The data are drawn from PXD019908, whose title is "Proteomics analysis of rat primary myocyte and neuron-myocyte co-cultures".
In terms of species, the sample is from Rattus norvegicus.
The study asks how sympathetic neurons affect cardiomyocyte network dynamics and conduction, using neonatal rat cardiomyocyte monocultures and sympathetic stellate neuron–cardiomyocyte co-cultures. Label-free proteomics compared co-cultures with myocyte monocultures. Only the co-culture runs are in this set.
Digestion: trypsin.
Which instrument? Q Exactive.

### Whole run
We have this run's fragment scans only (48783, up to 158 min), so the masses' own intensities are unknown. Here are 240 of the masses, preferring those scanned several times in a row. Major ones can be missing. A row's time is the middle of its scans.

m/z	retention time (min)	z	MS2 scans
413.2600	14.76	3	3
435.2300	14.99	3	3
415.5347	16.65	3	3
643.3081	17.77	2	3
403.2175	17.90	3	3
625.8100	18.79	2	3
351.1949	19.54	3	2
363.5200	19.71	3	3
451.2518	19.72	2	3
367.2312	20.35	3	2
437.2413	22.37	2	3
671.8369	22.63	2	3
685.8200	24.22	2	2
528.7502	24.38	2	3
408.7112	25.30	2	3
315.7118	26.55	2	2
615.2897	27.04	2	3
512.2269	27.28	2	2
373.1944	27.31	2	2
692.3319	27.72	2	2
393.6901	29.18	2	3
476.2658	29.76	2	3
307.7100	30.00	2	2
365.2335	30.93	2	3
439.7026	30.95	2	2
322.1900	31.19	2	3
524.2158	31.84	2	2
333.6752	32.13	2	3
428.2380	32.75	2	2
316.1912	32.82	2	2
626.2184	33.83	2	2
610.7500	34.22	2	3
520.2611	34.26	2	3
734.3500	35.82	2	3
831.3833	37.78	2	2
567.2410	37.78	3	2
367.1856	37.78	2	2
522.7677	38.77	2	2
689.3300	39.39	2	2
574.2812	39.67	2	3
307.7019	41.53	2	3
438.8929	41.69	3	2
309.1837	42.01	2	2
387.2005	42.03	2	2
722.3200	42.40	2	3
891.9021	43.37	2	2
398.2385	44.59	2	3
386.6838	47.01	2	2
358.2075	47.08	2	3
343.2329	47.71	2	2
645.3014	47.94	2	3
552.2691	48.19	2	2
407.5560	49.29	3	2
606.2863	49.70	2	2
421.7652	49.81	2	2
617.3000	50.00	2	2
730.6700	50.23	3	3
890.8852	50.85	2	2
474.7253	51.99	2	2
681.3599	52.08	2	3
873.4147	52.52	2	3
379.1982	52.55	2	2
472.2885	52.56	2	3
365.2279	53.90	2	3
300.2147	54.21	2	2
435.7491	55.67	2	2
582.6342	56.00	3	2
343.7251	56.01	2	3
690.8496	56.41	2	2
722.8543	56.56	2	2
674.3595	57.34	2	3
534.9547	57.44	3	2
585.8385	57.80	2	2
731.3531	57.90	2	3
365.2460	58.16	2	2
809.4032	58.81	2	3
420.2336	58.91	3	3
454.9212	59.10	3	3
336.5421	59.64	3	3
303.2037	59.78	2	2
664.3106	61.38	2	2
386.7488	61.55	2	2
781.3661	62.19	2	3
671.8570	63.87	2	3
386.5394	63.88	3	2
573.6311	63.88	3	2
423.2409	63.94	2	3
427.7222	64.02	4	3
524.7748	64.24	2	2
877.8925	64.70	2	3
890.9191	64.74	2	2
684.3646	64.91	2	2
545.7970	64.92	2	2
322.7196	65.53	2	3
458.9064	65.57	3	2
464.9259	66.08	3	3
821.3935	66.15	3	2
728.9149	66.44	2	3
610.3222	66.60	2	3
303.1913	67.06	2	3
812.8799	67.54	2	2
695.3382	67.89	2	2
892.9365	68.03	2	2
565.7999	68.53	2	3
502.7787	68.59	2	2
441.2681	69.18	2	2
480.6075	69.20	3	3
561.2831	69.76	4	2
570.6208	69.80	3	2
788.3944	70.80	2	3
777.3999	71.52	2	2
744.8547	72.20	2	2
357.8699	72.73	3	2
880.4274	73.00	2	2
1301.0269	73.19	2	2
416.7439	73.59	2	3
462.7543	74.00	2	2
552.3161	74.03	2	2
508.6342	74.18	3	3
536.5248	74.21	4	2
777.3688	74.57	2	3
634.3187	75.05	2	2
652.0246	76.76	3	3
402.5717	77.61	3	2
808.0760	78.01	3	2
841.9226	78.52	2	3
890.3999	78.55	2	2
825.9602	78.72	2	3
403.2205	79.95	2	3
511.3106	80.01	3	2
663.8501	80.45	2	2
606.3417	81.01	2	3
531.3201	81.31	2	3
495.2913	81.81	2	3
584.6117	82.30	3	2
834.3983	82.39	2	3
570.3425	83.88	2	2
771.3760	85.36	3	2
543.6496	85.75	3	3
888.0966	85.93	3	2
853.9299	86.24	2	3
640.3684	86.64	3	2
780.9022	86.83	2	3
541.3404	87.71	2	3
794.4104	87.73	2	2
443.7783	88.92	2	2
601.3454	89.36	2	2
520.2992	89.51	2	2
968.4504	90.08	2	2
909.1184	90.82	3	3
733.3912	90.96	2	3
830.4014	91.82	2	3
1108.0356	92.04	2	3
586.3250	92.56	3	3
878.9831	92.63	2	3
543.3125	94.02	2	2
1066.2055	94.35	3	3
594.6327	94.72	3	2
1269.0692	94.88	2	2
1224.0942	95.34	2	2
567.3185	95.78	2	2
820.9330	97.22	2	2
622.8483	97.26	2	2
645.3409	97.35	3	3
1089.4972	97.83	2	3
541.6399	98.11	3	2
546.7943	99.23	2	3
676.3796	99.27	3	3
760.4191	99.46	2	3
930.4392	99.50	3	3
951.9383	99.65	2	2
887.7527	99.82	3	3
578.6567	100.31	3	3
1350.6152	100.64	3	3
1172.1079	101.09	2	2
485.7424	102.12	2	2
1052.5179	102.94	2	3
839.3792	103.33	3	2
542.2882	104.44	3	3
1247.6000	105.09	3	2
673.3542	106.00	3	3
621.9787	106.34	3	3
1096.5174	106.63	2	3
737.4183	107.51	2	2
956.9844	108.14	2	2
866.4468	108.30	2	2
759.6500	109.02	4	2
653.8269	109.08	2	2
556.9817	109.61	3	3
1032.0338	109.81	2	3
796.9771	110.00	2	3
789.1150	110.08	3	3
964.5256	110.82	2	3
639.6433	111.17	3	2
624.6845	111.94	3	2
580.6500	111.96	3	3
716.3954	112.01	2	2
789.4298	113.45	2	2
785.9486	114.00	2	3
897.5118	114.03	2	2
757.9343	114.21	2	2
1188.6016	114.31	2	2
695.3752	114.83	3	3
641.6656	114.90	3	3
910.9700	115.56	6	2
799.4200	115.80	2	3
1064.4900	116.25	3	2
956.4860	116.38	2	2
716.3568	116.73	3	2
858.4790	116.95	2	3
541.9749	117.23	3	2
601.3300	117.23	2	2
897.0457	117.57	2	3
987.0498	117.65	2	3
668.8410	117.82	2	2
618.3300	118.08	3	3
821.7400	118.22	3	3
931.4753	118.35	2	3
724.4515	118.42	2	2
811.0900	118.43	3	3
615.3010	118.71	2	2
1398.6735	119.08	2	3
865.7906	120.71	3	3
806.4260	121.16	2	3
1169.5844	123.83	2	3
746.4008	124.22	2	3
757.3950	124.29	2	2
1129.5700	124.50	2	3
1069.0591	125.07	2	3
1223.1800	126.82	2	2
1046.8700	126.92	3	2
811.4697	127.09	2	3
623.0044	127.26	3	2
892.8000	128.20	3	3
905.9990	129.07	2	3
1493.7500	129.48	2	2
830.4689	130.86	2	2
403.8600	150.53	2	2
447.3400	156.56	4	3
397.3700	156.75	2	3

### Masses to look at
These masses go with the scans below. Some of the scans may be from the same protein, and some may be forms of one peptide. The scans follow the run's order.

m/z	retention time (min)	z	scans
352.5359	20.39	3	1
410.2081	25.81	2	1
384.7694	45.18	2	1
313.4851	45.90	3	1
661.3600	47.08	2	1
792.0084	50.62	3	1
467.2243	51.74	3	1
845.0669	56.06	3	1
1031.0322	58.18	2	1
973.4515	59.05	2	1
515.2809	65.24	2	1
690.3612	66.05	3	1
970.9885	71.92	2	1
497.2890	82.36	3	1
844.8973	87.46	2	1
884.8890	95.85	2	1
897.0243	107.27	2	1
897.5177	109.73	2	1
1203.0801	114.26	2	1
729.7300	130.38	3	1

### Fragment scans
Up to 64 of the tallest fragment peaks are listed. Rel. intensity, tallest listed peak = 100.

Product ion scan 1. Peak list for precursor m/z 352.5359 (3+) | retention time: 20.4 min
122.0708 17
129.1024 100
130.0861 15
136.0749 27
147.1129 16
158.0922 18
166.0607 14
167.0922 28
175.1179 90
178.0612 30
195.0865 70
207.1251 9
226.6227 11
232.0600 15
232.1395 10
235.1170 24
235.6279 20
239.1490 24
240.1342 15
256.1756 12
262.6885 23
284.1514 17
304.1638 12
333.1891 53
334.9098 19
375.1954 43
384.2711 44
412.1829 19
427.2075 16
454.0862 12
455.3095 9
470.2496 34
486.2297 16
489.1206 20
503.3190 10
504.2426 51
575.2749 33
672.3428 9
What each peak is:
175.12 y_1 +R
304.16 y_2 +E
375.20 y_3 +A
504.24 y_4 +E
575.27 y_5 +A
672.34 y_6 +P
256.18 b_2 +VR
384.27 b_3 +K
158.09 y_1-NH3
486.23 y_4-H2O
470.25 y_8-NH3++
239.15 b_2-NH3
Possible identities:
- VRKPAEAER (99%)

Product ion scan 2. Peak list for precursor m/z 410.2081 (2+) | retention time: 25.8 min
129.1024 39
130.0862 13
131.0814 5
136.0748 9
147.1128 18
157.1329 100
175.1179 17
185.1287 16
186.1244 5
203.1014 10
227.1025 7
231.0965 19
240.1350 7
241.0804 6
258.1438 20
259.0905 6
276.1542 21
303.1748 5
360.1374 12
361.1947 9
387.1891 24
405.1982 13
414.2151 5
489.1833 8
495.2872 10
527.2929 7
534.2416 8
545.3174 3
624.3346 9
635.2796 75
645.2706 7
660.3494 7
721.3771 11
What each peak is:
147.11 y_1 +K
276.15 y_2 +E
405.20 y_3 +E
534.24 y_4 +E
185.13 b_2 +AI
129.10 y_1-H2O
130.09 y_1-NH3
258.14 y_2-H2O
387.19 y_3-H2O
157.13 a_2
203.10 TE-CO internal
231.10 TE internal
241.08 EE-H2O internal
259.09 EE internal
360.14 TEE internal
489.18 TEEE internal
Possible identities:
- AITEEEK (99%)

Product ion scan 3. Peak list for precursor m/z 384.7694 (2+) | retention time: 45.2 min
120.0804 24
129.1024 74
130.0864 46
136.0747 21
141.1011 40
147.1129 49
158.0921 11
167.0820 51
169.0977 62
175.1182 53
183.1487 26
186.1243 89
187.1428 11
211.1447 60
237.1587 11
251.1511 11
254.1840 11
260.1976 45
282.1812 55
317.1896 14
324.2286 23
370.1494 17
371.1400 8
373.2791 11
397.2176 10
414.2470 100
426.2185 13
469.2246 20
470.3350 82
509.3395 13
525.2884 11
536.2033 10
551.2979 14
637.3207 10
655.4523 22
What each peak is:
147.11 y_1 +K
260.20 y_2 +L
373.28 y_3 +I
655.45 y_6 +PKG
211.14 b_2 +IP
509.34 b_5 +KGI
129.10 y_1-H2O
130.09 y_1-NH3
183.15 a_2
Possible identities:
- IPKGILK (90%)

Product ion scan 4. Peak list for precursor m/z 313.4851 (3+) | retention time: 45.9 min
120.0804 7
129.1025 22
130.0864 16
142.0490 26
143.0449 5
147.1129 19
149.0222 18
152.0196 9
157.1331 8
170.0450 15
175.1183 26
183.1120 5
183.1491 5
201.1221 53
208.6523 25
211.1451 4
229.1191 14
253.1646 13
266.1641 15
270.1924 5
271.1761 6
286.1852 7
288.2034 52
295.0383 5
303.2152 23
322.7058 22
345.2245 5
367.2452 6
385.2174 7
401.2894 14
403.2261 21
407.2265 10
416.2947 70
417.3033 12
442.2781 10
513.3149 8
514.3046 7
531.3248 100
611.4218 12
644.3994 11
What each peak is:
175.12 y_1 +R
288.20 y_2 +I
403.23 y_3 +D
229.12 b_2 +EV
270.19 y_2-H2O
271.18 y_2-NH3
385.22 y_3-H2O
201.12 a_2
120.08 immonium F
Possible identities:
- EVFC[Carbamidomethyl]DIR (65%)
- something unlisted (35%)

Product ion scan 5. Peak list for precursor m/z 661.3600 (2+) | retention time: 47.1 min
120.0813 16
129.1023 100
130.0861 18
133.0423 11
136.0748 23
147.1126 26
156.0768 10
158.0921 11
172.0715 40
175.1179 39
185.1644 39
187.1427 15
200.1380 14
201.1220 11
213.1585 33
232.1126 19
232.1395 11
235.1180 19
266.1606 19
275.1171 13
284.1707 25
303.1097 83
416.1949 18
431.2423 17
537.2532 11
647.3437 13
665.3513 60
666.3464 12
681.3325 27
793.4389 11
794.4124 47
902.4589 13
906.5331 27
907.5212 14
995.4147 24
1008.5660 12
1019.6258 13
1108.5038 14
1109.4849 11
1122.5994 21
What each peak is:
147.11 y_1 +K
284.17 y_2 +H
431.24 y_3 +F
665.35 y_5 +PH
793.44 y_6 +K
906.53 y_7 +L
1019.63 y_8 +I
172.07 b_2 +NG
303.11 b_3 +M
416.19 b_4 +I
129.10 y_1-H2O
130.09 y_1-NH3
266.16 y_2-H2O
275.12 a_3
120.08 immonium F
Possible identities:
- NGMILKPHFHK (99%)

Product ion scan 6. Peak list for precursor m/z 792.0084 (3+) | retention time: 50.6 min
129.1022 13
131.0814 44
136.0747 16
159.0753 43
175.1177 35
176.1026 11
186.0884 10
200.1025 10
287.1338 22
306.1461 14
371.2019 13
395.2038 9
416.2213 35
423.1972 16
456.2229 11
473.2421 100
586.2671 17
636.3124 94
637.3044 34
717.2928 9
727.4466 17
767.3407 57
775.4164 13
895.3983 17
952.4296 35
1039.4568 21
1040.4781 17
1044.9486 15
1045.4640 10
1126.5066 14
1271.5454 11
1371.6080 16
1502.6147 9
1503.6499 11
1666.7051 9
What each peak is:
175.12 y_1 +R
416.22 y_4 +PGS
473.24 y_5 +G
636.31 y_6 +Y
767.34 y_7 +M
895.40 y_8 +Q
952.43 y_9 +G
1039.46 y_10 +S
1126.51 y_11 +S
1371.61 y_14 +TGS
1502.61 y_15 +M
159.08 b_2 +SA
287.13 b_3 +Q
200.10 y_4-NH3++
456.22 y_5-NH3
131.08 a_2
423.20 PSTH internal
717.29 PSTHYM internal
136.07 immonium Y
Possible identities:
- SAQPSTHYMTGSSSGQMYGPGSR (99%)

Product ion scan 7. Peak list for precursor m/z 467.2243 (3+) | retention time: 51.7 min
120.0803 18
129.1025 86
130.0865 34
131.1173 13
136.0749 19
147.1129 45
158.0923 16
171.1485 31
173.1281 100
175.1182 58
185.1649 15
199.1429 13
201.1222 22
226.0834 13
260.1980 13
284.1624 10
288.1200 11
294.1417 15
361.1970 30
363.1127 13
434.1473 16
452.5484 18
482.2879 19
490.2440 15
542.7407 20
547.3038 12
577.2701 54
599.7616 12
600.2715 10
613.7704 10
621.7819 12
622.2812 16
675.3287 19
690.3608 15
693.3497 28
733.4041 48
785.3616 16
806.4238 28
What each peak is:
175.12 y_1 +R
361.20 y_2 +W
490.24 y_3 +E
577.27 y_4 +S
600.27 y_10++
201.12 b_2 +TV
158.09 y_1-NH3
173.13 a_2
136.07 immonium Y
Possible identities:
- TVMYTAVGSEWR (90%)

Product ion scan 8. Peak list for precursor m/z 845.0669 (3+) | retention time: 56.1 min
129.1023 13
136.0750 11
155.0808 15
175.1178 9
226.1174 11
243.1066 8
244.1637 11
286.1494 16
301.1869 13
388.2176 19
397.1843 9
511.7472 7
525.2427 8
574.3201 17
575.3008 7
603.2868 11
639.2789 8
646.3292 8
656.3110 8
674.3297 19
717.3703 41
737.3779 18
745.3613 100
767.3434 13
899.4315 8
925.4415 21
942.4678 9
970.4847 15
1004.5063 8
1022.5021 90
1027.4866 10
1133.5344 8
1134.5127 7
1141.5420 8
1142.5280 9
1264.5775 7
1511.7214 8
What each peak is:
244.16 y_2 +PK
301.19 y_3 +G
388.22 y_4 +S
574.32 y_6 +SV
737.38 y_7 +Y
925.44 y_9 +GM
1022.50 y_10 +P
511.75 y_10++
1264.58 y_12 +NQ
286.15 b_2 +RE
603.29 b_5 +PGY
674.33 b_6 +A
745.36 b_7 +A
899.43 b_9 +PG
970.48 b_10 +A
1027.49 b_11 +G
1141.54 b_12 +N
1511.72 b_15 +QNQ
129.10 y_1-H2O
1004.51 y_10-H2O
1133.53 y_11-NH3
656.31 b_6-H2O
646.33 a_6
717.37 a_7
155.08 PG internal
226.12 QP internal
243.11 NQ internal
397.18 NQPG internal
525.24 PGAGNQ internal
136.08 immonium Y
Possible identities:
- REPGYAAPGAGNQNQPGMYSVSGPK (99%)

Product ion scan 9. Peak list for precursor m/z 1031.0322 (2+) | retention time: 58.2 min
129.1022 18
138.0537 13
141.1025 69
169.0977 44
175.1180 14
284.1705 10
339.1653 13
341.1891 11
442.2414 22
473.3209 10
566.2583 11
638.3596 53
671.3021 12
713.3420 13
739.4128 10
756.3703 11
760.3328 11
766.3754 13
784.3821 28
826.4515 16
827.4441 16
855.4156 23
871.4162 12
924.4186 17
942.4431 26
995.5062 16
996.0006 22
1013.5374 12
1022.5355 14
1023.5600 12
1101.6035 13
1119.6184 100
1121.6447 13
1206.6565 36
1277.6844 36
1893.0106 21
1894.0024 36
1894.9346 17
What each peak is:
284.17 y_2 +HK
341.19 y_3 +G
442.24 y_4 +T
638.36 y_6 +PV
739.41 y_7 +T
826.45 y_8 +S
1119.62 y_11 +PPV
1206.66 y_12 +S
1277.68 y_13 +A
995.51 y_21++
169.10 b_2 +AP
671.30 b_8
784.38 b_9 +I
855.42 b_10 +A
942.44 b_11 +S
129.10 y_1-H2O
1101.60 y_11-H2O
566.26 b_7-H2O
766.38 b_9-H2O
141.10 a_2
1022.54 parent-NH3++
339.17 PPGS internal
996.00 y_21++ 13C
Possible identities:
- APPGSSSSIASPPVSTPVTGHK (99%)

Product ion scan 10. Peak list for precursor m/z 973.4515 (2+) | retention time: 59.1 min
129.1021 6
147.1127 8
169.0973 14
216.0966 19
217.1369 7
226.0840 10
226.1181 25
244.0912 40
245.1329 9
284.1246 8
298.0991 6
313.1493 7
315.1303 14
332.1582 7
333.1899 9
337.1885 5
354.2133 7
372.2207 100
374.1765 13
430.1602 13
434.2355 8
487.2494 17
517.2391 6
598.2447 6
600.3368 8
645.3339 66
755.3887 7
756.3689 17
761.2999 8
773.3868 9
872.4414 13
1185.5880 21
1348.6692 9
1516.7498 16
What each peak is:
147.11 y_1 +K
333.19 y_2 +W
434.24 y_3 +T
645.33 y_5 +PN
773.39 y_6 +Q
1185.59 y_10
1348.67 y_11 +Y
1516.75 y_13 +PA
244.09 b_2 +NE
315.13 b_3 +A
430.16 b_4 +D
598.24 b_6 +PA
761.30 b_7 +Y
129.10 y_1-H2O
755.39 y_6-H2O
756.37 y_6-NH3
226.08 b_2-H2O
298.10 b_3-NH3
216.10 a_2
169.10 PA internal
226.12 QP internal
284.12 ADP internal
313.15 PNT internal
332.16 PAY internal
517.24 PAYGQ internal
Possible identities:
- NEADPAYGQQVQPNTWK (99%)

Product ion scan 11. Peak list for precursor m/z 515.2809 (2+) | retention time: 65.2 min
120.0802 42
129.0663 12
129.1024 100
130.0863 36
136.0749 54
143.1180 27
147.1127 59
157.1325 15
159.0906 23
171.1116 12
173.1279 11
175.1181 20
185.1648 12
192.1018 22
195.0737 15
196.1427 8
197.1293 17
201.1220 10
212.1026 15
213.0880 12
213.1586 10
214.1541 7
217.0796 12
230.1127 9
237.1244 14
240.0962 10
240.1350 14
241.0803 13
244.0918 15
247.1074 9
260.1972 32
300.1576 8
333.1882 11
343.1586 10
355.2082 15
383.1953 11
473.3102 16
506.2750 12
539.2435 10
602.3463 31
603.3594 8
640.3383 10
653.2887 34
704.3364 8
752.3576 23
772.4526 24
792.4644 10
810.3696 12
What each peak is:
147.11 y_1 +K
260.20 y_2 +L
473.31 y_4 +NV
602.35 y_5 +E
772.45 y_7 +GL
129.10 y_1-H2O
130.09 y_1-NH3
240.10 b_2-H2O
241.08 b_2-NH3
539.24 b_5-H2O
653.29 b_6-H2O
752.36 b_7-H2O
230.11 a_2
506.28 parent-H2O++
300.16 EGL internal
343.16 ENV internal
Possible identities:
- QEGLENVLK (99%)

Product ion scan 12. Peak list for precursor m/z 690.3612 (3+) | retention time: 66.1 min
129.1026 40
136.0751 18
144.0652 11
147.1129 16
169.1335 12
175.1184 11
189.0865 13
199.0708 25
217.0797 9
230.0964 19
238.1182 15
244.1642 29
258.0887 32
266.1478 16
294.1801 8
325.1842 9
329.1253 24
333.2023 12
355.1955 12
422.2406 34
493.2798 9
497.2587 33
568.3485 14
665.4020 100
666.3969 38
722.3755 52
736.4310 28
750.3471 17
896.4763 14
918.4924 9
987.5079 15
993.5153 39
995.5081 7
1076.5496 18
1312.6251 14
What each peak is:
147.11 y_1 +K
244.16 y_2 +P
568.35 y_5 +PVQ
665.40 y_6 +P
333.20 y_6++
736.43 y_7 +A
896.48 y_8 +C[Carbamidomethyl]
993.52 y_9 +P
497.26 y_9++
722.38 b_6
918.49 b_8 +PV
1076.55 b_10 +SA
129.10 y_1-H2O
355.20 y_3-NH3
987.51 b_9-H2O
189.09 TD-CO internal
199.07 TD-H2O internal
217.08 TD internal
230.10 PC[Carbamidomethyl]-CO internal
258.09 PC[Carbamidomethyl] internal
266.15 APP internal
294.18 PPV internal
325.18 PVQ internal
329.13 APC[Carbamidomethyl] internal
422.24 PPVQ internal
136.08 immonium Y
Possible identities:
- KTYITDPVSAPC[Carbamidomethyl]APPVQPK (99%)

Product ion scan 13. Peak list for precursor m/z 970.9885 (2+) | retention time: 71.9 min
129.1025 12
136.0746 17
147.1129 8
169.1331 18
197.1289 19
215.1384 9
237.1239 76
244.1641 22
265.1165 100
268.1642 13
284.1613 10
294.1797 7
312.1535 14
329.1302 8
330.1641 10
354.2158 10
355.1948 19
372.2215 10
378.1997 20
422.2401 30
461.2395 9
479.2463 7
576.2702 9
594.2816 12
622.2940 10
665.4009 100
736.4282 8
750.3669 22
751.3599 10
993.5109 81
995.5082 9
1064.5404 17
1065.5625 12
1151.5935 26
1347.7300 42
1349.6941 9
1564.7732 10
Relative to scan 12, this peptide measures about 128.10 Da lighter. Recurring here: scan 12's y_1, y_2, y_6, y_7 and y_9. Moved by the same mass: that scan's b_6 to 594.28 (b_5 here).
What each peak is:
147.11 y_1 +K
244.16 y_2 +P
372.22 y_3 +Q
665.40 y_6 +PPV
736.43 y_7 +A
993.51 y_9 +PC[Carbamidomethyl]
1064.54 y_10 +A
1151.59 y_11 +S
265.12 b_2 +TY
378.20 b_3 +I
479.25 b_4 +T
594.28 b_5 +D
129.10 y_1-H2O
355.19 y_3-NH3
461.24 b_4-H2O
576.27 b_5-H2O
237.12 a_2
169.13 PV-CO internal
197.13 PV internal
215.14 IT internal
294.18 PPV internal
312.15 DPV internal
330.16 ITD internal
422.24 PPVQ internal
622.29 PC[Carbamidomethyl]APPV internal
136.07 immonium Y
Possible identities:
- TYITDPVSAPC[Carbamidomethyl]APPVQPK (99%)

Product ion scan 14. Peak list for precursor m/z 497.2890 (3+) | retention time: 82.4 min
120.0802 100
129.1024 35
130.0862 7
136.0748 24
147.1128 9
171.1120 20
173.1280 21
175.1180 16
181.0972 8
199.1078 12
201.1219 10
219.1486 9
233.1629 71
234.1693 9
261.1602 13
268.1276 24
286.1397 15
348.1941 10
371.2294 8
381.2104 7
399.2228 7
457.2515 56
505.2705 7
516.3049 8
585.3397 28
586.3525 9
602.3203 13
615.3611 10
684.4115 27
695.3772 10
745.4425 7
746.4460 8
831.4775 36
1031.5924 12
What each peak is:
175.12 y_1 +R
457.25 y_4 +PQG
585.34 y_5 +K
684.41 y_6 +V
831.48 y_7 +F
1031.59 y_9 +SI
516.30 y_9++
615.36 y_11++ +PT
261.16 b_2 +FI
233.16 a_2
171.11 PT-CO internal
173.13 SI-CO internal
181.10 PT-H2O internal
199.11 PT internal
201.12 SI internal
268.13 PTS-H2O internal
286.14 PTS internal
399.22 IPTS internal
120.08 immonium F
Possible identities:
- FIPTSIFVKPQGR (99%)

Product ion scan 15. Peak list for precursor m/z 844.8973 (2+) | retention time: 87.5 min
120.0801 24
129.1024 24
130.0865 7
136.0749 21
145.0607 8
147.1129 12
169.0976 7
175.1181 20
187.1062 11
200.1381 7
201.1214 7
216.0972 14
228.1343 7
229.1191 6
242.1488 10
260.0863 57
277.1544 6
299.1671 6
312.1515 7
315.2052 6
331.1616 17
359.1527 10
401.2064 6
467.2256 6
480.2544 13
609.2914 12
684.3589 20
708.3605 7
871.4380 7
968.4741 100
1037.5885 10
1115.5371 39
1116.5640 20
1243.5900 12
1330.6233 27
What each peak is:
175.12 y_1 +R
480.25 y_4 +FTG
609.29 y_5 +E
708.36 y_6 +V
871.44 y_7 +Y
968.47 y_8 +P
1115.54 y_9 +F
1243.59 y_10 +Q
1330.62 y_11 +S
145.06 b_2 +SG
260.09 b_3 +D
359.15 b_4 +V
187.11 VS internal
216.10 SQ internal
120.08 immonium F
136.07 immonium Y
Possible identities:
- SGDVSQFPYVEFTGR (99%)

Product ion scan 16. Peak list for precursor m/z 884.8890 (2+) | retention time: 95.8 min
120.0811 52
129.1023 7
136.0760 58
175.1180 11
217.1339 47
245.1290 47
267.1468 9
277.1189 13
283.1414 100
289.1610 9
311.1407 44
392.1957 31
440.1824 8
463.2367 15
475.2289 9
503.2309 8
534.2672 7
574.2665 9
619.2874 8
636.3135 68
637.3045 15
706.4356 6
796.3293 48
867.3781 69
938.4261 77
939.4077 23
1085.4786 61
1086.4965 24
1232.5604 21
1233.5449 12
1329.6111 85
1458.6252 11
What each peak is:
175.12 y_1 +R
289.16 y_3 +GG
636.31 y_6 +PSY
796.33 y_7 +C[Carbamidomethyl]
867.38 y_8 +A
938.43 y_9 +A
1085.48 y_10 +F
1232.56 y_11 +F
1329.61 y_12 +P
1458.63 y_13 +E
311.14 b_2 +YF
440.18 b_3 +E
619.29 y_6-NH3
283.14 a_2
217.13 PF-CO internal
245.13 PF internal
277.12 FE internal
392.20 PFF internal
463.24 PFFA internal
120.08 immonium F
136.08 immonium Y
Possible identities:
- YFEPFFAAC[Carbamidomethyl]PSYGGR (99%)

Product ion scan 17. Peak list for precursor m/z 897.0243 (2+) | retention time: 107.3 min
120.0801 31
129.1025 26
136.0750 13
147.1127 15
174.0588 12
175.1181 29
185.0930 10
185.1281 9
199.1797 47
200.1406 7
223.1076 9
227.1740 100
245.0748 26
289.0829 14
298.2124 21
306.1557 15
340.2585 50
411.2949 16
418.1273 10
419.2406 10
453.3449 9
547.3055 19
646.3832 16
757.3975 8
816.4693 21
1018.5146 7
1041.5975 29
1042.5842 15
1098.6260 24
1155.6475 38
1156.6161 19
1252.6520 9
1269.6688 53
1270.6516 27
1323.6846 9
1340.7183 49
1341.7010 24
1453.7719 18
What each peak is:
175.12 y_1 +R
306.16 y_2 +M
419.24 y_3 +I
547.31 y_4 +Q
646.38 y_5 +V
816.47 y_7 +GL
1041.60 y_9 +PQ
1098.63 y_10 +G
1155.65 y_11 +G
1269.67 y_12 +N
1340.72 y_13 +A
1453.77 y_14 +L
227.17 b_2 +LI
340.26 b_3 +I
453.34 b_4 +L
1252.65 y_12-NH3
1323.68 y_13-NH3
199.18 a_2
185.13 LA internal
298.21 ILA internal
411.29 IILA internal
Possible identities:
- LIILANGGPQGLVQIMR (99%)

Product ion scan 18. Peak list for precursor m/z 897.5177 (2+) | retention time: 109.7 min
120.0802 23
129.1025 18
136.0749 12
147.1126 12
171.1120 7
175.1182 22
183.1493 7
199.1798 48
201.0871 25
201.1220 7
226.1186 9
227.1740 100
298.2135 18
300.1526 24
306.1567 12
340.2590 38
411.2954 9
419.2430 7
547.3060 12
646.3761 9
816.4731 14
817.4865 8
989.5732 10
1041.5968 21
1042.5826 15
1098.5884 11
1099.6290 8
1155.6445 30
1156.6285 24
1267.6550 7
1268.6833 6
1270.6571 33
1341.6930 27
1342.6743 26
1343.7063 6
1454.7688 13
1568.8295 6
Against scan 17, this peptide measures about 0.99 Da heavier. The peaks in common include that scan's y_1, y_2, y_3, y_4, y_5, y_7, y_9 and y_11. Moved by the same mass: that scan's y_12 to 1270.66, y_13 to 1341.69, y_14 to 1454.77.
What each peak is:
175.12 y_1 +R
306.16 y_2 +M
419.24 y_3 +I
547.31 y_4 +Q
646.38 y_5 +V
816.47 y_7 +GL
1041.60 y_9 +PQ
1098.59 y_10 +G
1155.64 y_11 +G
1270.66 y_12 +N[Deamidated]
1341.69 y_13 +A
1454.77 y_14 +L
227.17 b_2 +LI
340.26 b_3 +I
199.18 a_2
171.11 GL internal
226.12 PQ internal
298.21 ILA internal
300.15 LAN[Deamidated] internal
411.30 IILA internal
Possible identities:
- LIILAN[Deamidated]GGPQGLVQIMR (95%)

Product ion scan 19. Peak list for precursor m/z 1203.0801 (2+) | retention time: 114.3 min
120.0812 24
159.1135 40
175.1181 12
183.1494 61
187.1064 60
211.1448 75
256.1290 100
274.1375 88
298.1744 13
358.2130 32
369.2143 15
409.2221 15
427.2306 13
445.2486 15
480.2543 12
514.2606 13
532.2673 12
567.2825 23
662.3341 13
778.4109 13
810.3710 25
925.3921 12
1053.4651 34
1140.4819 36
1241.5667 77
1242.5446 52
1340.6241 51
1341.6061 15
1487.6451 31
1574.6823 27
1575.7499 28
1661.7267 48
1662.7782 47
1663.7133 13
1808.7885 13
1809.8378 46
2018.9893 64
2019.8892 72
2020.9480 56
What each peak is:
175.12 y_1 +R
409.22 y_3 +SF
480.25 y_4 +A
567.28 y_5 +S
810.37 y_7 +EN
925.39 y_8 +D
1053.47 y_9 +Q
1140.48 y_10 +S
1487.65 y_13 +FVT
1574.68 y_14 +S
1661.73 y_15 +S
1808.79 y_16 +F
187.11 b_2 +SV
274.14 b_3 +S
256.13 b_3-H2O
369.21 b_4-H2O
159.11 a_2
298.17 SLP internal
120.08 immonium F
Possible identities:
- SVSLPIFSSFVTSQDENSASFR (99%)

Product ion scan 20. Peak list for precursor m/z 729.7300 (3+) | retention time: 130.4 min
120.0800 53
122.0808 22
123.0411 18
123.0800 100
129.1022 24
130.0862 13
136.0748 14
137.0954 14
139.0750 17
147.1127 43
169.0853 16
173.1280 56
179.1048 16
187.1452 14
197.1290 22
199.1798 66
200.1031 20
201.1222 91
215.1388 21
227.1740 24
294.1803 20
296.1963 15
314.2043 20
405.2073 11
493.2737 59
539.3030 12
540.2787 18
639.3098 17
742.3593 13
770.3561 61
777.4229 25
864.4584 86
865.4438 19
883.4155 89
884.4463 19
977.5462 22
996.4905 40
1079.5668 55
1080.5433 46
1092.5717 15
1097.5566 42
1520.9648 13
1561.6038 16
What each peak is:
147.11 y_1 +K
294.18 y_2 +F
493.27 y_4 +AQ
777.42 y_7 +NAV
864.46 y_8 +S
977.55 y_9 +L
639.31 b_6
770.36 b_7 +M
1097.56 b_10 +IIT
129.10 y_1-H2O
130.09 y_1-NH3
405.21 y_3-NH3
1079.57 b_10-H2O
540.28 b_10-H2O++
742.36 a_7
120.08 immonium F
Possible identities:
- SVVHSEMIITLLSNAVAQFK (90%)

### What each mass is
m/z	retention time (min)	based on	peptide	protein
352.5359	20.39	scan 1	VRKPAEAER	Flot1
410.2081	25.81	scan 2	AITEEEK	Rpl13
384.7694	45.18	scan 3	IPKGILK	Trappc11
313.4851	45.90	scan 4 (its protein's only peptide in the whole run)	EVFC[Carbamidomethyl]DIR (uncertain)	F-actin-capping protein subunit alpha (D3ZVN8), if the peptide is right (rests on one peptide)
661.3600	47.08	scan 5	NGMILKPHFHK	Rpl13
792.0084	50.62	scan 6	SAQPSTHYMTGSSSGQMYGPGSR	Lpp
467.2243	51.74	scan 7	TVMYTAVGSEWR	Bcs1l
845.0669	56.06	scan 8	REPGYAAPGAGNQNQPGMYSVSGPK	Lpp
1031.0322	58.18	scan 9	APPGSSSSIASPPVSTPVTGHK	Lpp
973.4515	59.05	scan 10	NEADPAYGQQVQPNTWK	Lpp
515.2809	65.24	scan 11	QEGLENVLK	Jup
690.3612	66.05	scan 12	KTYITDPVSAPC[Carbamidomethyl]APPVQPK	Lpp
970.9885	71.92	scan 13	TYITDPVSAPC[Carbamidomethyl]APPVQPK	Lpp
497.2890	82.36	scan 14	FIPTSIFVKPQGR	Trappc11
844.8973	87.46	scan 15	SGDVSQFPYVEFTGR	Tmem106b
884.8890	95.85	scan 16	YFEPFFAAC[Carbamidomethyl]PSYGGR	Lpp
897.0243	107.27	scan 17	LIILANGGPQGLVQIMR	Jup
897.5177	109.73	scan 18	LIILAN[Deamidated]GGPQGLVQIMR	Jup
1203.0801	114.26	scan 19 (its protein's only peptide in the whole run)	SVSLPIFSSFVTSQDENSASFR	Rsl1d1 (rests on one peptide)
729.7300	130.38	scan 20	SVVHSEMIITLLSNAVAQFK	Trappc11

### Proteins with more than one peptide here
- Scans 2 and 5: 2 peptides of Large ribosomal subunit protein eL13 (Rpl13, P41123). These scans cover residues 6-16 and 168-174 of its 211 residues.
- Scans 3, 14 and 20: 3 peptides of Trafficking protein particle complex subunit 11 (Trappc11, A0A0G2K1K5). These scans cover residues 76-82, 425-444 and 1111-1123 of its 1133 residues.
- Scans 6, 8, 9, 10, 12, 13 and 16: 7 peptides of Lipoma-preferred partner homolog (Lpp, Q5XI07). These scans cover residues 142-163, 224-246 and 293-368 of its 632 residues.
- Scans 11, 17 and 18: 2 peptides of Junction plakoglobin (Jup, Q6P0K8). These scans cover residues 304-320 and 386-394 of its 745 residues.